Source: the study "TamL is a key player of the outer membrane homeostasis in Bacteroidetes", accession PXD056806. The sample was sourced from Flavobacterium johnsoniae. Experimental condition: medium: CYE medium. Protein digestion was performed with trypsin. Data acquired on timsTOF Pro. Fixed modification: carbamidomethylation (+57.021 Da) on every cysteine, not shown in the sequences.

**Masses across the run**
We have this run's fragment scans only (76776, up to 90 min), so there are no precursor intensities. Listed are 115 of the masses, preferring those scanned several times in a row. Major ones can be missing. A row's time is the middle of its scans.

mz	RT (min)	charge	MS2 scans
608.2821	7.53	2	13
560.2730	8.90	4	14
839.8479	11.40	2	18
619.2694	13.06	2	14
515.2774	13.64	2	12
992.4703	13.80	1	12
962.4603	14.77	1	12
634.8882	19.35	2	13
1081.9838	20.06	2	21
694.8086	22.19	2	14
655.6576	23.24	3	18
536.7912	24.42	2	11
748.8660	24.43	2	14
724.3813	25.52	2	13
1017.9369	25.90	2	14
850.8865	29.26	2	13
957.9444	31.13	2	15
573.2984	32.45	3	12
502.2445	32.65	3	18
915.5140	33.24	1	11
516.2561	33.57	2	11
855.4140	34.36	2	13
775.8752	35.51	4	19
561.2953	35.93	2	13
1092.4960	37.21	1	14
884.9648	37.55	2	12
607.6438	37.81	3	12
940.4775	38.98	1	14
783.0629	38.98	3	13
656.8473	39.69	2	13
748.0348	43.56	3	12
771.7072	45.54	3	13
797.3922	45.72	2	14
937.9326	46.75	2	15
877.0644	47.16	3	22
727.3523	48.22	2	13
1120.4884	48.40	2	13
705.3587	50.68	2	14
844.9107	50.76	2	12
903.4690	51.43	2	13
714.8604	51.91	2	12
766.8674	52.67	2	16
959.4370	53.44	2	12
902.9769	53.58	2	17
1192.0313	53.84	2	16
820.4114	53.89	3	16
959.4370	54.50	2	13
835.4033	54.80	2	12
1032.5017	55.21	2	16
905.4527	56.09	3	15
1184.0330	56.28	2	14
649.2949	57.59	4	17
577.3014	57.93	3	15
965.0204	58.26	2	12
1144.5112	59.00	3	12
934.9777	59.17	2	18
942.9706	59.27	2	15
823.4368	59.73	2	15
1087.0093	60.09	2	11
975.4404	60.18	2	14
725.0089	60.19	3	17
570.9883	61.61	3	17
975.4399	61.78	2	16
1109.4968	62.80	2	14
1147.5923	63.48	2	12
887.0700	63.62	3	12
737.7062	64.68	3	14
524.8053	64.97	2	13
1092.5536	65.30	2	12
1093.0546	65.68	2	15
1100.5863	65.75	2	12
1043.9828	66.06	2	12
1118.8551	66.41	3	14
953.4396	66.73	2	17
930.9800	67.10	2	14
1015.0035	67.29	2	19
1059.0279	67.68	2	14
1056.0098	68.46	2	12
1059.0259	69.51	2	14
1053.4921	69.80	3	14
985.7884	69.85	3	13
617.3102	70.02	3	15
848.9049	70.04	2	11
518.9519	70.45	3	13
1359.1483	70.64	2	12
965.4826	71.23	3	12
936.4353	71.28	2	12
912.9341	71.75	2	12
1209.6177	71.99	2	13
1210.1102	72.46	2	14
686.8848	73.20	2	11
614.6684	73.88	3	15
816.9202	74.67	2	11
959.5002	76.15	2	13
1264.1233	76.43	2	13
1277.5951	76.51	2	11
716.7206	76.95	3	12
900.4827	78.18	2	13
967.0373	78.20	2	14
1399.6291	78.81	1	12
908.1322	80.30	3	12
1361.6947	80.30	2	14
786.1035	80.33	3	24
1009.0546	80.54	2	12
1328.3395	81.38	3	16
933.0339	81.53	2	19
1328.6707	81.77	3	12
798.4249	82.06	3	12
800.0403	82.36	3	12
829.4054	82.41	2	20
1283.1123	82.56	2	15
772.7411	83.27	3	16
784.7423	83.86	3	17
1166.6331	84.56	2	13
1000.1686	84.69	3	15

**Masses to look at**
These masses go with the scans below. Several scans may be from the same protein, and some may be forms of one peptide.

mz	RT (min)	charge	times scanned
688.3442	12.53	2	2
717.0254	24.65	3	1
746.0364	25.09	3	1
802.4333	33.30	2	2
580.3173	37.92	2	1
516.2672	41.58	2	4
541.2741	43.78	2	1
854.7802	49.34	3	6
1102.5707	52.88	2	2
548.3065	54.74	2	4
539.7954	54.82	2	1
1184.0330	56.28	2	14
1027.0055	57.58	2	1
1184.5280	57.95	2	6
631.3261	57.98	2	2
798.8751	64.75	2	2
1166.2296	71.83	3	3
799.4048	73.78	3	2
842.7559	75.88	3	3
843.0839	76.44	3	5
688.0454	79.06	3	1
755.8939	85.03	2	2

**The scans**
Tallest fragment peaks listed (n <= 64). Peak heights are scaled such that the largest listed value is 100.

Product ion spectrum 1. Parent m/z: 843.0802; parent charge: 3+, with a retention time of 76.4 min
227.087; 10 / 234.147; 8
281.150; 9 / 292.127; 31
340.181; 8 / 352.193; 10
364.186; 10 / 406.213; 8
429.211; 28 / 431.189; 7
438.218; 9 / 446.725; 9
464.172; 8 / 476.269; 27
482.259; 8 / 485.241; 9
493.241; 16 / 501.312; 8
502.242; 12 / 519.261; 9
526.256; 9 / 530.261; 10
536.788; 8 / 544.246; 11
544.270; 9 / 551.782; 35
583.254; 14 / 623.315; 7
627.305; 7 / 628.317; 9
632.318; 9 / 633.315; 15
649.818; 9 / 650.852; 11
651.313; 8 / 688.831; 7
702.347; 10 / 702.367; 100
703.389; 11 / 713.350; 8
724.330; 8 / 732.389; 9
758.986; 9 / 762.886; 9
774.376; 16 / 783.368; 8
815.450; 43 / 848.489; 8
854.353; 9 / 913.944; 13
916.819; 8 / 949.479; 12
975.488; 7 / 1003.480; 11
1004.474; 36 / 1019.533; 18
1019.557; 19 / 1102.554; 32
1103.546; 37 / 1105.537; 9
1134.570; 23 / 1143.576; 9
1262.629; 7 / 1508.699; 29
Annotated peaks:
y2 234.15
y4 476.27
b6 526.26
y11-NH3^2 623.32
b7 627.31
y6 702.37
y12^2 713.35
y13^2 762.89
b8 774.38
y7 815.45
a10 975.49
b10 1003.48
y9 1019.53
b11 1102.55
y10 1134.57
y11 1262.63
b14 1508.70
Best candidate: LPNGSGTFTQVYQN[Deamidated]GFLPEIESK (prob. 98%)
From: TonB-dependent receptor, plug (Fjoh_1490, A5FJU2)

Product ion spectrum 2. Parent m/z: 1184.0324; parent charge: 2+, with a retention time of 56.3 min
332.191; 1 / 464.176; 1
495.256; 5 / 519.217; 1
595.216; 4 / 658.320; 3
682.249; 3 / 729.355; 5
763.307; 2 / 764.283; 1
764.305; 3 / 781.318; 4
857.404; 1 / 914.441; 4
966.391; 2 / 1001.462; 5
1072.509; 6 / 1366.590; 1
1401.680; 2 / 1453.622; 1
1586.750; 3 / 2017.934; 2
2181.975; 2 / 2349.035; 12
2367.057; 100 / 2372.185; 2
Annotated peaks:
y3 332.19
b4 464.18
y4 495.26
b5 595.22
y5 658.32
b6 682.25
y6 729.36
b7-H2O 763.31
b7-NH3 764.28
b7 781.32
y7 857.40
y8 914.44
b9 966.39
y9 1001.46
y10 1072.51
b13 1366.59
y13 1401.68
b14 1453.62
y15 1586.75
y19 2017.93
parent 2367.06
Best candidate: ADYNMSVGQSELASGQAYYNAK (prob. 99%)
From: TonB-dependent receptor, plug (Fjoh_1490, A5FJU2)

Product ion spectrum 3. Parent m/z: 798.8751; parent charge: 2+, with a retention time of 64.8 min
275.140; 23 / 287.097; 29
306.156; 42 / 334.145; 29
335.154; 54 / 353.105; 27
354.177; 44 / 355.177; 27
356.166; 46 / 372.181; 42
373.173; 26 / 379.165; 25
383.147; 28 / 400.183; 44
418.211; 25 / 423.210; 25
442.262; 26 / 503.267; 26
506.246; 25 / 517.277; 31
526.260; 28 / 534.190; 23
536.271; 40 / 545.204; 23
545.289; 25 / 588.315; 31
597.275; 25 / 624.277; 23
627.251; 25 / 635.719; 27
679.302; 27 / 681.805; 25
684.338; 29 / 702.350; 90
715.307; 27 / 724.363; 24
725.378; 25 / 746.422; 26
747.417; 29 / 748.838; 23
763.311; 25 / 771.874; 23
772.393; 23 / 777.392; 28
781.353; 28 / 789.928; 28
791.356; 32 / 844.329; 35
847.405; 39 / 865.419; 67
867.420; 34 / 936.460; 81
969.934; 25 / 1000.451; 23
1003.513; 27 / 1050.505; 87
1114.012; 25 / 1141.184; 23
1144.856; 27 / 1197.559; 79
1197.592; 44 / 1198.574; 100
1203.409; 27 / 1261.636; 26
Annotated peaks:
b3 287.10
b4 400.18
y3 418.21
y4 517.28
y5 588.32
y12^2 684.34
y6 702.35
b7-NH3 715.31
y7-H2O 847.41
y7 865.42
y8 936.46
y9 1050.51
y10 1197.56
Best candidate: NN[Deamidated]GIFNAYNAVENR (prob. 85%) or N[Deamidated]NGIFNAYNAVENR (prob. 15%)
Too few site-determining ions to place the modification firmly.
From: TonB-dependent receptor, plug (Fjoh_1490, A5FJU2)

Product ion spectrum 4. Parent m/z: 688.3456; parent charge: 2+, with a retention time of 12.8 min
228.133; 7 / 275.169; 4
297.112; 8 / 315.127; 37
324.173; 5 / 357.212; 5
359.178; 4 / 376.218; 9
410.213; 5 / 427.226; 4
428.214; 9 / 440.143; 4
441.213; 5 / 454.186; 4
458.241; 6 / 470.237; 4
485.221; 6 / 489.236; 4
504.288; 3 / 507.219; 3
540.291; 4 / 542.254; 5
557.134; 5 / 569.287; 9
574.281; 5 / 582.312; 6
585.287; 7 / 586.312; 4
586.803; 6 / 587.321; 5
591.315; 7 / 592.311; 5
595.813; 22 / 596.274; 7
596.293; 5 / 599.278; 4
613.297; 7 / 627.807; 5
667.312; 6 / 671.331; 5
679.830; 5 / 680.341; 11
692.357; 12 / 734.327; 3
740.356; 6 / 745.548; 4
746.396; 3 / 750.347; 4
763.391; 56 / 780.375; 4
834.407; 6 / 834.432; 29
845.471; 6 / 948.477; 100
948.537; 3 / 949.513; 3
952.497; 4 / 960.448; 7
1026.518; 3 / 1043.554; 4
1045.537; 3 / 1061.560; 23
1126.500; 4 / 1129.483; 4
Annotated peaks:
int(IN) 228.13
y2 275.17
b3 315.13
y3 376.22
int(AQIN) 427.23
b4 428.21
b5 542.25
y5-NH3 574.28
y11-H2O^2 586.31
y11-NH3^2 586.80
y5 591.32
b6-NH3 596.27
b6 613.30
b7-NH3 667.31
parent-NH3^2 679.83
y6 692.36
y7 763.39
y8 834.43
y9 948.48
y10-H2O 1043.55
y10 1061.56
Best candidate: DAQINAATSQTQK (prob. 99%)
From: TonB-dependent receptor, plug (Fjoh_1490, A5FJU2)

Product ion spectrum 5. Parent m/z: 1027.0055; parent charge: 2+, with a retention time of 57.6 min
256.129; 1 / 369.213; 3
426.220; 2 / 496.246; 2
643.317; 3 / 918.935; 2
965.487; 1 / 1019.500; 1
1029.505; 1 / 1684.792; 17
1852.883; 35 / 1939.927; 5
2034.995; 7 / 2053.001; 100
Annotated peaks:
int(SPA) 256.13
b4 369.21
y4 496.25
y5 643.32
b10-H2O 965.49
y15 1684.79
y17 1852.88
y18 1939.93
parent 2053.00
Best candidate: LSPAPSTDLTNANQFAYSR (prob. 90%)
From: TonB-dependent receptor, plug (Fjoh_1490, A5FJU2)

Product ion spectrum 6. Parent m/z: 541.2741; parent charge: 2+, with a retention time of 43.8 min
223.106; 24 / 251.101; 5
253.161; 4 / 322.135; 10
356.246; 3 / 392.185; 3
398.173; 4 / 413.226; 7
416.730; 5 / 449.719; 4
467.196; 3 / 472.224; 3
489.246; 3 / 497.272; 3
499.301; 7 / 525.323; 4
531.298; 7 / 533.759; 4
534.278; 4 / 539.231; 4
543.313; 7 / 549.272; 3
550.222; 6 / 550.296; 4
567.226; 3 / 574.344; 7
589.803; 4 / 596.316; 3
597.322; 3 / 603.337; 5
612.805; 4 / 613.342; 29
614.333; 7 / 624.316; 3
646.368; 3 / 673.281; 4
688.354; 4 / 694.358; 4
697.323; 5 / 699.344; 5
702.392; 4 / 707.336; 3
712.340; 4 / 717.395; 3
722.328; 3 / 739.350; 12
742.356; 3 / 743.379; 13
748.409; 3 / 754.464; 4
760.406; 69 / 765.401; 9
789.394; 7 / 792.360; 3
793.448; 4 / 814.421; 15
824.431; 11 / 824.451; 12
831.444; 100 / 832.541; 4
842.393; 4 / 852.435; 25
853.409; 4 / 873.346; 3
Annotated peaks:
a2 223.11
b2 251.10
b3 322.14
y8-NH3^2 489.25
y4 499.30
int(FNRL) 531.30
y5-NH3 596.32
y5 613.34
b6-NH3 722.33
b6 739.35
y6-NH3 743.38
y6 760.41
y7-NH3 814.42
y7 831.44
b7 852.44
Best candidate: SYAFNRLPN (prob. 99%)
From: TonB-dependent receptor, plug (Fjoh_1490, A5FJU2)

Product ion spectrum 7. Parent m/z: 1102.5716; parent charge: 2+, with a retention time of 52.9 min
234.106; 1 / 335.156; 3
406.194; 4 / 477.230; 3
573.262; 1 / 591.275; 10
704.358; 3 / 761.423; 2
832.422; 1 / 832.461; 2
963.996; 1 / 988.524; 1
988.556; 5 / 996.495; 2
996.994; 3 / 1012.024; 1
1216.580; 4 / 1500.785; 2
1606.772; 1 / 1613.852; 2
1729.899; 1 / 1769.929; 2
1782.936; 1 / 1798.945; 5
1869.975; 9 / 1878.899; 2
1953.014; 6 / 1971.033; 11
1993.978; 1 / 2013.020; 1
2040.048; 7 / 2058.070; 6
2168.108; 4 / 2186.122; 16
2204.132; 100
Annotated peaks:
y2 234.11
y3 335.16
y4 406.19
y5 477.23
y6-H2O 573.26
y6 591.28
y7 704.36
b7 761.42
y8 832.42
b8 832.46
b9 988.56
y19^2 996.50
y19^2+i 996.99
y12 1216.58
b14 1500.79
y15 1606.77
b15 1613.85
b17 1798.95
b18 1869.98
y18 1878.90
b19-H2O 1953.01
b19 1971.03
b20-H2O 2040.05
b20 2058.07
parent 2204.13
Best candidate: IVLSGQYARPTDAQINAATSQ (prob. 99%)
From: TonB-dependent receptor, plug (Fjoh_1490, A5FJU2)

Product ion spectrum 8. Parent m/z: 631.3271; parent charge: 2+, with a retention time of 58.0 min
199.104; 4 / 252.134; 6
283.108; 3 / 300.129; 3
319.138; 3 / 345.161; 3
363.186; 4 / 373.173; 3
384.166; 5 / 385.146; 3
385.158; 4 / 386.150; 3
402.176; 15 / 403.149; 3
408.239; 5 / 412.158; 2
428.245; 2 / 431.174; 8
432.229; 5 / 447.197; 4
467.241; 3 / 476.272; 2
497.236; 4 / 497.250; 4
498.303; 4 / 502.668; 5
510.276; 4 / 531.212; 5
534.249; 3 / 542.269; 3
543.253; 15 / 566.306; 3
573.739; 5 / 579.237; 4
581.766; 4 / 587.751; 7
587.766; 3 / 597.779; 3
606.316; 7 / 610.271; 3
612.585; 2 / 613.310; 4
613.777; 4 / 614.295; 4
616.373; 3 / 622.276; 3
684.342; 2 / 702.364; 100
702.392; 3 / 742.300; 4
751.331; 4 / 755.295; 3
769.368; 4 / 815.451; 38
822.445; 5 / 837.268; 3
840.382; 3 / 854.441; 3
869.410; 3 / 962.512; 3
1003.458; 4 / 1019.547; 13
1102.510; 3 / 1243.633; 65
Compared with scan 1, this peptide measures about 1265.58 Da lighter. Recurring here: that scan's y4, y6, y7 and y9.
Annotated peaks:
b3-NH3 283.11
b3 300.13
int(NGF) 319.14
y3 363.19
b4 447.20
y4 476.27
y9^2 510.28
b5-H2O 542.27
b5-NH3 543.25
y6 702.36
y7 815.45
y8 962.51
y9 1019.55
Best candidate: QNGFLPEIESK (prob. 99%)
From: TonB-dependent receptor, plug (Fjoh_1490, A5FJU2)

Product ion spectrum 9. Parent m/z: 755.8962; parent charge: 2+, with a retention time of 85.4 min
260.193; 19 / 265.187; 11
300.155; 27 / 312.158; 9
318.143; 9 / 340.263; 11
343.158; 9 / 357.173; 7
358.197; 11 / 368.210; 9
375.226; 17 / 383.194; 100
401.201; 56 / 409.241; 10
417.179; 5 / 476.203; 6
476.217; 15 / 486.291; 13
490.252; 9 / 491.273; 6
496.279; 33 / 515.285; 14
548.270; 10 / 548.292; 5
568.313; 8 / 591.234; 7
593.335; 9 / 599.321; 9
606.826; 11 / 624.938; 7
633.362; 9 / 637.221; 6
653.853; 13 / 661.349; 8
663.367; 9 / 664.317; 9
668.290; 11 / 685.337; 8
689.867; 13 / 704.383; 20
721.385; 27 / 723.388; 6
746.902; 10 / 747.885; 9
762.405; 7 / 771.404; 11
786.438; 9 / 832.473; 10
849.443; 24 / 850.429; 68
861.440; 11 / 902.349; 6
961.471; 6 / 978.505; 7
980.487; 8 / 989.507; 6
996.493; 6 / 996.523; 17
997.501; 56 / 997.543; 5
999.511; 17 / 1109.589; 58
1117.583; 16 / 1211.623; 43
Annotated peaks:
y2 260.19
b3 300.16
y3-NH3 358.20
y3 375.23
b4-H2O 383.19
b4 401.20
y8-H2O^2 490.25
b5-H2O 496.28
y5 593.34
a6 633.36
y11-H2O^2 653.85
b6 661.35
y12-NH3^2 689.87
y6 721.39
parent-H2O^2 746.90
y7 850.43
y8-NH3 980.49
b9 989.51
y8 997.50
y10 1211.62
Best candidate: DALTLFQ[Deamidated]QAFDLK (prob. 85%) or DALTLFQQAFDLK with an M+1 precursor (prob. 5%)
The extra dalton could be deamidation or an isotope peak.
From: TonB-dependent receptor, plug (Fjoh_1490, A5FJU2)

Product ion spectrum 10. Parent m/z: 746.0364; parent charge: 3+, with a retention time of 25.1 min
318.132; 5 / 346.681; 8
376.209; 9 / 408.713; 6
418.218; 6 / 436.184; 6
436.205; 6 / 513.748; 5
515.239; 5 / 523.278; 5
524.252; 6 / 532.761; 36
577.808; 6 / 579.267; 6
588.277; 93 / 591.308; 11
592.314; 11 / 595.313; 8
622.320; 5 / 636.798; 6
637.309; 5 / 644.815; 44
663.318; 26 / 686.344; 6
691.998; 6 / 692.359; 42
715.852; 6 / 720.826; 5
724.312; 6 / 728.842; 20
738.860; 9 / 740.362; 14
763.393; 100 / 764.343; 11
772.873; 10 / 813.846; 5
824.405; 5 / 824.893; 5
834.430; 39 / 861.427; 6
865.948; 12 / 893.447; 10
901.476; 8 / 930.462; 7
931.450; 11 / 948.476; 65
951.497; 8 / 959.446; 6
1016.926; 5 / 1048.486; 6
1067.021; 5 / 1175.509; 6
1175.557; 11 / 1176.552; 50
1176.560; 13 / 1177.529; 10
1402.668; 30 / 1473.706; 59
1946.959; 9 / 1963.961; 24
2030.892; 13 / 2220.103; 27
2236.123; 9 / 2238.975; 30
Relative to scan 4, this peptide measures about 860.41 Da heavier. Recurring here: that scan's y5, y6, y7, y8 and y9. Shifted by that mass: scan 4's b3 to 1175.56 (b11 here), b5 to 1402.67 (b13 here), b6 to 1473.71 (b14 here).
Annotated peaks:
y6^2 346.68
y8-H2O^2 408.71
b4 436.18
b10-H2O^2 515.24
b10^2 524.25
b11-H2O^2 579.27
b11^2 588.28
y5 591.31
y11^2 595.31
y12-NH3^2 622.32
b12^2 644.82
b6 663.32
y6 692.36
b14-NH3^2 728.84
y14^2 738.86
parent-NH3^3 740.36
y7 763.39
b15^2 772.87
y8 834.43
b8 861.43
y9-H2O 930.46
y9-NH3 931.45
y9 948.48
b11 1175.56
b11+i 1176.56
b13 1402.67
b14 1473.71
y18-NH3 1946.96
y18 1963.96
Best candidate: SGQYARPTDAQINAATSQTQK (prob. 99%)
From: TonB-dependent receptor, plug (Fjoh_1490, A5FJU2)

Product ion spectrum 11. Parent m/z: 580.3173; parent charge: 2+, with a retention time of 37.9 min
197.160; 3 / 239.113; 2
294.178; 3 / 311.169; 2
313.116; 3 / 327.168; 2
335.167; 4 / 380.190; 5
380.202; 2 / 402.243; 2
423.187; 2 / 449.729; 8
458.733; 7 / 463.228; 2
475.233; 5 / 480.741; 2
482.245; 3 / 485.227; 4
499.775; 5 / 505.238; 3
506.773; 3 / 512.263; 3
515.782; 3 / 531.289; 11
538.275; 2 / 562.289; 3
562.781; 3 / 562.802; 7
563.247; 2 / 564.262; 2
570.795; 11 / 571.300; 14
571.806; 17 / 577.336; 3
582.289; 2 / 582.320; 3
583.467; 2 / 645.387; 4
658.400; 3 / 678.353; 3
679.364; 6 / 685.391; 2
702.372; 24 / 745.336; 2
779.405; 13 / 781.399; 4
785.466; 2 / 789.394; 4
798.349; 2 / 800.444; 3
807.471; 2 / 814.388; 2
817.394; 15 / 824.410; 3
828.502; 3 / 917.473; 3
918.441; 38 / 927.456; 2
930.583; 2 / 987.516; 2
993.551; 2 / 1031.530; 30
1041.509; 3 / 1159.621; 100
Annotated peaks:
y3 475.23
parent-H2O^2 571.30
parent-NH3^2 571.81
b6 685.39
y5 702.37
y6 817.39
y7 918.44
y8 1031.53
parent 1159.62
Best candidate: KLTDNINWR (prob. 98%)
From: TonB-dependent receptor, plug (Fjoh_1490, A5FJU2)

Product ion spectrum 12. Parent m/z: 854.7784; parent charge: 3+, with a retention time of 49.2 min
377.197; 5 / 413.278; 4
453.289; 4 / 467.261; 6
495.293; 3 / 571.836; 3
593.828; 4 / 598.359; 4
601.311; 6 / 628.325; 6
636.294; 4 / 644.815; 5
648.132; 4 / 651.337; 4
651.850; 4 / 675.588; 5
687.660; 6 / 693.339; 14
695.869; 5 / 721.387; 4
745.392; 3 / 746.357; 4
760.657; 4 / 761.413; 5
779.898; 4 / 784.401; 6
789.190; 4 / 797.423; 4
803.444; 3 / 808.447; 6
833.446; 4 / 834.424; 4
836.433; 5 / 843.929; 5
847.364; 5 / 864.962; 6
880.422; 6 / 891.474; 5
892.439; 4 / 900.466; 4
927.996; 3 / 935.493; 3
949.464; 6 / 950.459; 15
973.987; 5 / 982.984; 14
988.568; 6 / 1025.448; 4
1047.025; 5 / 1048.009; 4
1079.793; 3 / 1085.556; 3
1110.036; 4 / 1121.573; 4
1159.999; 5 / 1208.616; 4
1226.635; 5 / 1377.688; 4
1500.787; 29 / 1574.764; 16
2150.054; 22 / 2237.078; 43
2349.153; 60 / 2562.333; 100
Against scan 7, this peptide measures about 358.18 Da heavier. Shared peaks include scan 7's b7, b9 and b14. Shifted by that mass: scan 7's y3 to 693.34 (y6 here), y6 to 949.46 (y9 here), y12 to 1574.76 (y15 here), y18 to 2237.08 (y21 here).
Annotated peaks:
y3 377.20
b4 413.28
b11^2 593.83
b6 598.36
b12^2 651.34
y6 693.34
y7-H2O 746.36
b7 761.41
b17-NH3^2 891.47
y17-H2O^2 892.44
b18^2 935.49
y9 949.46
y18-H2O^2 973.99
y18^2 982.98
b9 988.57
y19^2 1047.03
y21-H2O^2 1110.04
b23^2 1208.62
b14 1500.79
y15 1574.76
y20 2150.05
y21 2237.08
Best candidate: IVLSGQYARPTDAQINAATSQTQ[Deamidated]K (prob. 60%) or IVLSGQYARPTDAQIN[Deamidated]AATSQTQK (prob. 20%) or IVLSGQYARPTDAQINAATSQ[Deamidated]TQK (prob. 15%)
Too few site-determining ions to place the modification firmly.
From: TonB-dependent receptor, plug (Fjoh_1490, A5FJU2)

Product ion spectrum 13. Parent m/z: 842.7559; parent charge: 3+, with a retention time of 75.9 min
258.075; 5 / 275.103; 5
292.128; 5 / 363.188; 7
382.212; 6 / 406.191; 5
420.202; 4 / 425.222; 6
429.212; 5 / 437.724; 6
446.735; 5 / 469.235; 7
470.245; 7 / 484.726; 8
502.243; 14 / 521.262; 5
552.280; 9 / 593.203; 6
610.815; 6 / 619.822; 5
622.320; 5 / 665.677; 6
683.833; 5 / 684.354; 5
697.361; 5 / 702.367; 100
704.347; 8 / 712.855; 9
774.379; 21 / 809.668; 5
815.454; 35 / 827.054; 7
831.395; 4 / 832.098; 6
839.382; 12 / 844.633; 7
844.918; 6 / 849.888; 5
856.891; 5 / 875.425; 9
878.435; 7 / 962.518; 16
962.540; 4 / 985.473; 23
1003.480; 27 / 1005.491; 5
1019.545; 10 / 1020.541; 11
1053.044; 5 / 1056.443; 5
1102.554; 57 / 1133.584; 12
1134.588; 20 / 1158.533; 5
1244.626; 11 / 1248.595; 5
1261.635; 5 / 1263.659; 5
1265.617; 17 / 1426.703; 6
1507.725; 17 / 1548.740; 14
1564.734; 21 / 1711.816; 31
Against scan 1, the neutral mass is about 0.97 Da lighter. Recurring here: scan 1's b8, b10, b11, y6, y7 and y9. Moved by the same mass, divided by the ion's charge: scan 1's b14 to 1507.73, y10 to 1133.58, y11 to 1261.64, y12^2 to 712.86.
Annotated peaks:
int(YQ) 292.13
y3 363.19
b4 382.21
b5 469.24
y11-H2O^2 622.32
y6-H2O 684.35
y6 702.37
y12-NH3^2 704.35
y12^2 712.86
b8 774.38
y7 815.45
b9 875.43
y8 962.52
b10-H2O 985.47
b10 1003.48
y9 1019.55
y9+i 1020.54
b11 1102.55
y10 1133.58
y11-NH3 1244.63
b12-NH3 1248.60
y11 1261.64
b12 1265.62
b14 1507.73
b15 1564.73
b16 1711.82
Best candidate: LPNGSGTFTQVYQNGFLPEIESK (prob. 98%)
From: TonB-dependent receptor, plug (Fjoh_1490, A5FJU2)

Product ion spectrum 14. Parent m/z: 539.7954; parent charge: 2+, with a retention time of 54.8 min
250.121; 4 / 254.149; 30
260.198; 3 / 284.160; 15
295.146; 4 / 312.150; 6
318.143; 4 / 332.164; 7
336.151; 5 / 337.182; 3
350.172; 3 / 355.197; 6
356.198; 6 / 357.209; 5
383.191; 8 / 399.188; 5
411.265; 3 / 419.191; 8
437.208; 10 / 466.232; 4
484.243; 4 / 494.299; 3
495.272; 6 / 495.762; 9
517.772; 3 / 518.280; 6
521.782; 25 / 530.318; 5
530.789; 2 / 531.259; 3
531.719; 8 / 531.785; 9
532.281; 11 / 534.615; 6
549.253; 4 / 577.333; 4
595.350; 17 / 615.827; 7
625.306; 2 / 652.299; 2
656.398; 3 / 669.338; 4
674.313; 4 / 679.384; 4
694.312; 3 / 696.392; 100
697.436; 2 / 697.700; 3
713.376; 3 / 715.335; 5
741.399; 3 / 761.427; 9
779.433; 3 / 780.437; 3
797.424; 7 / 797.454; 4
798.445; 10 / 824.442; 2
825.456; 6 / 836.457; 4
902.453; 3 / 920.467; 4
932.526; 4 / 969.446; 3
Annotated peaks:
a3 254.15
y2 260.20
int(TTF-H2O) 332.16
int(TTF) 350.17
a4 355.20
b4 383.19
int(TTFS) 437.21
b5-H2O 466.23
b5 484.24
y4 494.30
y9-H2O^2 495.27
y9-NH3^2 495.76
parent-H2O^2 530.79
y5-H2O 577.33
y5 595.35
y6 696.39
b7-NH3 715.34
y7-H2O 779.43
y7 797.45
Best candidate: AN[Ammonia-loss]LTTTFSIK (prob. 50%)
From: TonB-dependent receptor, plug (Fjoh_1490, A5FJU2), if the peptide is right

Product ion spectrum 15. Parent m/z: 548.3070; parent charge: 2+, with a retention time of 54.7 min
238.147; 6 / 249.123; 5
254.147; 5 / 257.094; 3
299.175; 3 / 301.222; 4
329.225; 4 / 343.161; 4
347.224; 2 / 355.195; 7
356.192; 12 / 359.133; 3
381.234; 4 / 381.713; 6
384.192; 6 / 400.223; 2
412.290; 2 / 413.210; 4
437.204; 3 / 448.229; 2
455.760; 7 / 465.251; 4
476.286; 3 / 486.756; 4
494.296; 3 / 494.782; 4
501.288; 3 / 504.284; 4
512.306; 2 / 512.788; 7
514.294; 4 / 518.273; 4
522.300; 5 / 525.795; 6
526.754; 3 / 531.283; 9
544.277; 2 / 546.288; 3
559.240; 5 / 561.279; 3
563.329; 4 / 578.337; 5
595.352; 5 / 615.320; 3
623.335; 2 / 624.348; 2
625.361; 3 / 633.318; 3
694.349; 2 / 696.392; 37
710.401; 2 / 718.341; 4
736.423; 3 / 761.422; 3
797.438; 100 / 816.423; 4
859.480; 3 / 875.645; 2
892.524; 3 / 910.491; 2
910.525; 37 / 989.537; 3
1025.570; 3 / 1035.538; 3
Annotated peaks:
int(TF) 249.12
b3 299.18
y3 347.22
b4 400.22
int(TTFS) 437.20
y8^2 455.76
y4-H2O 476.29
y4 494.30
y9^2 512.79
y5 595.35
y6 696.39
y7 797.44
y8-H2O 892.52
y8 910.53
Best candidate: ANLTTTFSIK (prob. 99%)
From: TonB-dependent receptor, plug (Fjoh_1490, A5FJU2)

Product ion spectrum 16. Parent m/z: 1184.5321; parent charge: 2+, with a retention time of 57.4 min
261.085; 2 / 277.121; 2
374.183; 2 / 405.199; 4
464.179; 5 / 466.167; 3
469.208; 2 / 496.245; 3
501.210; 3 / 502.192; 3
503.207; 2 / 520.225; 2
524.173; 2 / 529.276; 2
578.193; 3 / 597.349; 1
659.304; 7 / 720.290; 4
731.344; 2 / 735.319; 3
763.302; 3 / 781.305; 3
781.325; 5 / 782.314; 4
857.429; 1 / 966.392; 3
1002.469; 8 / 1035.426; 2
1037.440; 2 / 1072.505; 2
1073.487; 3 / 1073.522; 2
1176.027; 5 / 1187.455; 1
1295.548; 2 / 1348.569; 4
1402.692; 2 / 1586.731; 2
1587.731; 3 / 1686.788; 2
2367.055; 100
Compared with scan 2, the neutral mass is about 1.00 Da heavier. Shared peaks include scan 2's b4, b7 and b9. Shifted by that mass: that scan's y4 to 496.25, y5 to 659.30, y9 to 1002.47, y10 to 1073.49, y15 to 1587.73.
Annotated peaks:
b4 464.18
y4 496.25
b5-NH3 578.19
y5 659.30
b7-H2O 763.30
b7 781.33
b9 966.39
y9 1002.47
b10-H2O 1035.43
y10 1073.49
parent-NH3^2 1176.03
b12 1295.55
b13-H2O 1348.57
y15 1587.73
y16 1686.79
Best candidate: ADYNMSVGQSELASGQAYYN[Deamidated]AK (prob. 80%)
From: TonB-dependent receptor, plug (Fjoh_1490, A5FJU2), if the peptide is right

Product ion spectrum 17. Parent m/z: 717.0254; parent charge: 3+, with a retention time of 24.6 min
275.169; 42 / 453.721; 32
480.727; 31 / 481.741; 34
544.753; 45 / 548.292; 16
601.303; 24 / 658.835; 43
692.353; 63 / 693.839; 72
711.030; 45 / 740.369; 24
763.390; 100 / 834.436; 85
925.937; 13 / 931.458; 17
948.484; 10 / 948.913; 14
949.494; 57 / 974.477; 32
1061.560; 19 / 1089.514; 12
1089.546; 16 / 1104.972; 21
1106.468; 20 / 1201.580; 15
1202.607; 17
Relative to scan 10, the neutral mass is about 87.03 Da lighter. Shared peaks include scan 10's y6, y7, y8 and y9. Shifted by that mass, divided by the ion's charge: that scan's b10^2 to 480.73 (b9^2 here), b11^2 to 544.75 (b10^2 here), b12^2 to 601.30 (b11^2 here).
Annotated peaks:
y2 275.17
b9^2 480.73
b10^2 544.75
b11^2 601.30
y6 692.35
b13^2 693.84
parent-H2O^3 711.03
y7 763.39
y8 834.44
y9-NH3 931.46
y9 948.48
y10 1061.56
b11 1201.58
Best candidate: GQYARPTDAQINAATSQTQK (prob. 90%)
From: TonB-dependent receptor, plug (Fjoh_1490, A5FJU2)

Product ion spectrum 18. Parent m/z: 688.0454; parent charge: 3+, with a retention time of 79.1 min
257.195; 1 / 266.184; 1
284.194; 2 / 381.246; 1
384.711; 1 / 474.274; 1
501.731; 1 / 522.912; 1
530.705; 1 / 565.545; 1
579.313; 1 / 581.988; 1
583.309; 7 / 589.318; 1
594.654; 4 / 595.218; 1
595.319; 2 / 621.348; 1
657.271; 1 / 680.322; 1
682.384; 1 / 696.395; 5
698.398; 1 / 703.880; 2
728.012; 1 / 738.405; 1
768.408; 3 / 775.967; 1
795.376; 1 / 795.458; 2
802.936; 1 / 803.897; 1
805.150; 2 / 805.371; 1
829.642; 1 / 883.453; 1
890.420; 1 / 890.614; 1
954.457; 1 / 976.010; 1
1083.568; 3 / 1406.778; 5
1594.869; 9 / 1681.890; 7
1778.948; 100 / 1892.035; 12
Annotated peaks:
b3-H2O 266.18
b3 284.19
b4 381.25
y6^2 384.71
y4 474.27
int(PSTSPL) 583.31
y5 621.35
parent-NH3^3 682.38
y12^2 703.88
y13-H2O^2 738.41
y6 768.41
y7 883.45
y9 1083.57
y12 1406.78
y14 1594.87
y15 1681.89
y16 1778.95
y17 1892.04
Best candidate: GILPSTSPLIVTDFFGNKR (prob. 99%)
From: TonB-dependent receptor, plug (Fjoh_1490, A5FJU2)

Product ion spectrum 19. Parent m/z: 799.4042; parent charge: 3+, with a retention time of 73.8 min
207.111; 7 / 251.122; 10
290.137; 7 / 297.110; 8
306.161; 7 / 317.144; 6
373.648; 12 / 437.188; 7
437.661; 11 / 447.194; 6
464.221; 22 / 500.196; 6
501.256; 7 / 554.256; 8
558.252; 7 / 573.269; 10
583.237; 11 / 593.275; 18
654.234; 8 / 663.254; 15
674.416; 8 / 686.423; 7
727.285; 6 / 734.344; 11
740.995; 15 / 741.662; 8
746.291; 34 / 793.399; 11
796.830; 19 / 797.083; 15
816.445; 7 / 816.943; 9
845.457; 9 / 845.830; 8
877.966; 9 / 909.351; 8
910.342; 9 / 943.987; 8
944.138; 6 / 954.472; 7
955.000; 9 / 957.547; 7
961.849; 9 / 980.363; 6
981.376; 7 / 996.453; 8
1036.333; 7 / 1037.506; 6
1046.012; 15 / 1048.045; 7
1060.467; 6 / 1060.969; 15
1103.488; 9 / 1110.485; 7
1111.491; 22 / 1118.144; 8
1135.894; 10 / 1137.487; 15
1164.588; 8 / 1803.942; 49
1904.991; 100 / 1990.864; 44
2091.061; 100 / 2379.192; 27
Annotated peaks: none made
Best candidate: unidentified

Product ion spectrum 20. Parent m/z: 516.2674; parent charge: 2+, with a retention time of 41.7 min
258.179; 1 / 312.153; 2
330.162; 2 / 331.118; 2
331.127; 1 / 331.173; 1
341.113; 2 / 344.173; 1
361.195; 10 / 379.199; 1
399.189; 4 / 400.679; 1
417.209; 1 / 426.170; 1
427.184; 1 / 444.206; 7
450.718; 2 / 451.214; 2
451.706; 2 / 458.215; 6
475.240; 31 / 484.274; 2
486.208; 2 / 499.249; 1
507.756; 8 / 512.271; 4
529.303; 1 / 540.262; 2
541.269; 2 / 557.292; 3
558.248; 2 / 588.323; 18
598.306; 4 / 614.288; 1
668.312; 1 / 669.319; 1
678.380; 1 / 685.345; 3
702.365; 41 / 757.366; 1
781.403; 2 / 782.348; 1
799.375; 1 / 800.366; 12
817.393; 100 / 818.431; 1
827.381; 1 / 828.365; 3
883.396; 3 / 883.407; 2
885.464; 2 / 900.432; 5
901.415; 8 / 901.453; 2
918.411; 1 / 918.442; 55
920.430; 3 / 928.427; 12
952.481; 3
Against scan 11, the neutral mass is about 128.10 Da lighter. The peaks in common include scan 11's y3, y5, y6 and y7. Moved by the same mass: scan 11's b6 to 557.29 (b5 here).
Annotated peaks:
b3-H2O 312.15
b3 330.16
y2-NH3 344.17
y2 361.20
b4-NH3 427.18
b4 444.21
y7-H2O^2 450.72
y7-NH3^2 451.21
y3-NH3 458.22
y3 475.24
parent-NH3^2 507.76
b5-NH3 540.26
b5 557.29
y4 588.32
y5-NH3 685.35
y5 702.37
y6-H2O 799.38
y6-NH3 800.37
y6 817.39
y7-H2O 900.43
y7-NH3 901.42
y7 918.44
Best candidate: LTDNINWR (prob. 99%)
From: TonB-dependent receptor, plug (Fjoh_1490, A5FJU2)

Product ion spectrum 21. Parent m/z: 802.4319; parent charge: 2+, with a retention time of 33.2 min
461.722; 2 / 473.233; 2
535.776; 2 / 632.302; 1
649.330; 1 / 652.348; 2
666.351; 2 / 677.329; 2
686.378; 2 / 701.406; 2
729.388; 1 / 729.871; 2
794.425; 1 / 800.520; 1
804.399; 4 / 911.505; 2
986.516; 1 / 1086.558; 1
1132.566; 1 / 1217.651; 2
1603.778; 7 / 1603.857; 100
Annotated peaks:
b5 473.23
b11-H2O^2 535.78
a7 649.33
b7 677.33
b14^2 729.39
parent 1603.86
Best candidate: VSGQTGFRAPSLQQK (prob. 60%)
From: TonB-dependent receptor, plug (Fjoh_1490, A5FJU2), if the peptide is right

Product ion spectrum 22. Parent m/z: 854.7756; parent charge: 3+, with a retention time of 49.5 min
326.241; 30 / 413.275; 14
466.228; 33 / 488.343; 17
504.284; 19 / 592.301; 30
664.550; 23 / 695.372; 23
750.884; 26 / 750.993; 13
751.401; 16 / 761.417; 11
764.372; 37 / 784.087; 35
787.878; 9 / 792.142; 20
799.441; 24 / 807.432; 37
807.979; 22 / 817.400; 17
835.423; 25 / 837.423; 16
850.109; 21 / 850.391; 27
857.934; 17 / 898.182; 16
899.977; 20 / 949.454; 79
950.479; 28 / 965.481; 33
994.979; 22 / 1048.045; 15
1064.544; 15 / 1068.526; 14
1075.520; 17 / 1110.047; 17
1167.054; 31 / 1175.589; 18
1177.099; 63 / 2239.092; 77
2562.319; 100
Annotated peaks:
b3 326.24
b4 413.28
y9-H2O^2 466.23
y5 592.30
b14^2 750.88
b7 761.42
y7 764.37
y15^2 787.88
b15^2 807.43
y8-H2O 817.40
y8 835.42
b17^2 899.98
y9 949.45
y20^2 1075.52
y21-H2O^2 1110.05
y22-NH3^2 1167.05
y22^2 1175.59
parent 2562.32
Best candidate: IVLSGQYARPTDAQINAATSQTQ[Deamidated]K (prob. 45%) or IVLSGQYARPTDAQINAATSQ[Deamidated]TQK (prob. 40%)
Too few site-determining ions to place the modification firmly.
From: TonB-dependent receptor, plug (Fjoh_1490, A5FJU2)

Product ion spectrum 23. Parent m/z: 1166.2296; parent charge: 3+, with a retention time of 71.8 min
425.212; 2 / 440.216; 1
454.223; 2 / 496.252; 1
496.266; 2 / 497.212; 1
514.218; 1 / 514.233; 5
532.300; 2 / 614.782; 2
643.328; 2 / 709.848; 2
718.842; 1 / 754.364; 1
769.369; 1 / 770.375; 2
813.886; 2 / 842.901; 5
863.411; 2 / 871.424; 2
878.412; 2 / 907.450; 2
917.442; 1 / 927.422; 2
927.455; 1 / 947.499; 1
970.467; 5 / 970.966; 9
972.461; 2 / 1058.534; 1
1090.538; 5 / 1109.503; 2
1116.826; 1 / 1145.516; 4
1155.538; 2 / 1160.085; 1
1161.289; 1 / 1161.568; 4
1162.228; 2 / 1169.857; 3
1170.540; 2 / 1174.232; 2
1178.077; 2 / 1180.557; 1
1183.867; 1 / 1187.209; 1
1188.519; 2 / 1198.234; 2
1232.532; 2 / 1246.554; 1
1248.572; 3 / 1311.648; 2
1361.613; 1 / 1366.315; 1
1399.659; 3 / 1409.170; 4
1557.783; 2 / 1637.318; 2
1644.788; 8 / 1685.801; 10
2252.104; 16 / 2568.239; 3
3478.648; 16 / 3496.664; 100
Annotated peaks:
y3 425.21
y4 496.25
b5 514.22
y5 643.33
y6-NH3 754.36
y15^2 842.90
y16^2 878.41
y18^2 970.47
y18^2+i 970.97
b11 1145.52
b12 1246.55
y12 1399.66
b15 1557.78
b16 1644.79
parent 3496.66
Best candidate: NNPSTPAFTNTTPTLSPAPSTDLTNANQFAYSR (prob. 90%)
From: TonB-dependent receptor, plug (Fjoh_1490, A5FJU2)

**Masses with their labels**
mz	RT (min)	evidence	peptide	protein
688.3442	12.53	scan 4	DAQINAATSQTQK	TonB-dependent receptor, plug (A5FJU2)
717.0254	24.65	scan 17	GQYARPTDAQINAATSQTQK	TonB-dependent receptor, plug (A5FJU2)
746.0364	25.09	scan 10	SGQYARPTDAQINAATSQTQK	TonB-dependent receptor, plug (A5FJU2)
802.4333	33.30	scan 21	VSGQTGFRAPSLQQK (uncertain)	TonB-dependent receptor, plug (A5FJU2), if the peptide is right
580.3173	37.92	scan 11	KLTDNINWR	TonB-dependent receptor, plug (A5FJU2)
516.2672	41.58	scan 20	LTDNINWR	TonB-dependent receptor, plug (A5FJU2)
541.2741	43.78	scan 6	SYAFNRLPN	TonB-dependent receptor, plug (A5FJU2)
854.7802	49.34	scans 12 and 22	IVLSGQYARPTDAQINAATSQTQ[Deamidated]K (site uncertain)	TonB-dependent receptor, plug (A5FJU2)
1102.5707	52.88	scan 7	IVLSGQYARPTDAQINAATSQ	TonB-dependent receptor, plug (A5FJU2)
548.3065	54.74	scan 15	ANLTTTFSIK	TonB-dependent receptor, plug (A5FJU2)
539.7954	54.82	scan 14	AN[Ammonia-loss]LTTTFSIK (uncertain)	TonB-dependent receptor, plug (A5FJU2), if the peptide is right
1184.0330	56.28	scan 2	ADYNMSVGQSELASGQAYYNAK	TonB-dependent receptor, plug (A5FJU2)
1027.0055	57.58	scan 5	LSPAPSTDLTNANQFAYSR	TonB-dependent receptor, plug (A5FJU2)
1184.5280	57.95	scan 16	ADYNMSVGQSELASGQAYYN[Deamidated]AK (uncertain)	TonB-dependent receptor, plug (A5FJU2), if the peptide is right
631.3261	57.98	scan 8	QNGFLPEIESK	TonB-dependent receptor, plug (A5FJU2)
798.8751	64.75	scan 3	NN[Deamidated]GIFNAYNAVENR (site uncertain)	TonB-dependent receptor, plug (A5FJU2)
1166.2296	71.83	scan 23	NNPSTPAFTNTTPTLSPAPSTDLTNANQFAYSR	TonB-dependent receptor, plug (A5FJU2)
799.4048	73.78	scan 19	no label	-
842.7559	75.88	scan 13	LPNGSGTFTQVYQNGFLPEIESK	TonB-dependent receptor, plug (A5FJU2)
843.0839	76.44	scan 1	LPNGSGTFTQVYQN[Deamidated]GFLPEIESK	TonB-dependent receptor, plug (A5FJU2)
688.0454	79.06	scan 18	GILPSTSPLIVTDFFGNKR	TonB-dependent receptor, plug (A5FJU2)
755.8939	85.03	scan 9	DALTLFQ[Deamidated]QAFDLK	TonB-dependent receptor, plug (A5FJU2)

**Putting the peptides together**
- Scans 1, 2, 3, 4, 5, 6, 7, 8, 9, 10, 11, 12, 13, 15, 17, 18, 20, 22 and 23: 17 peptides of TonB-dependent receptor, plug (Fjoh_1490, A5FJU2). These scans cover residues 245-258, 334-355, 377-405, 516-534, 598-606, 692-728, 816-825 and 896-928 of its 948 residues. Scans 14, 16 and 21 may belong here too.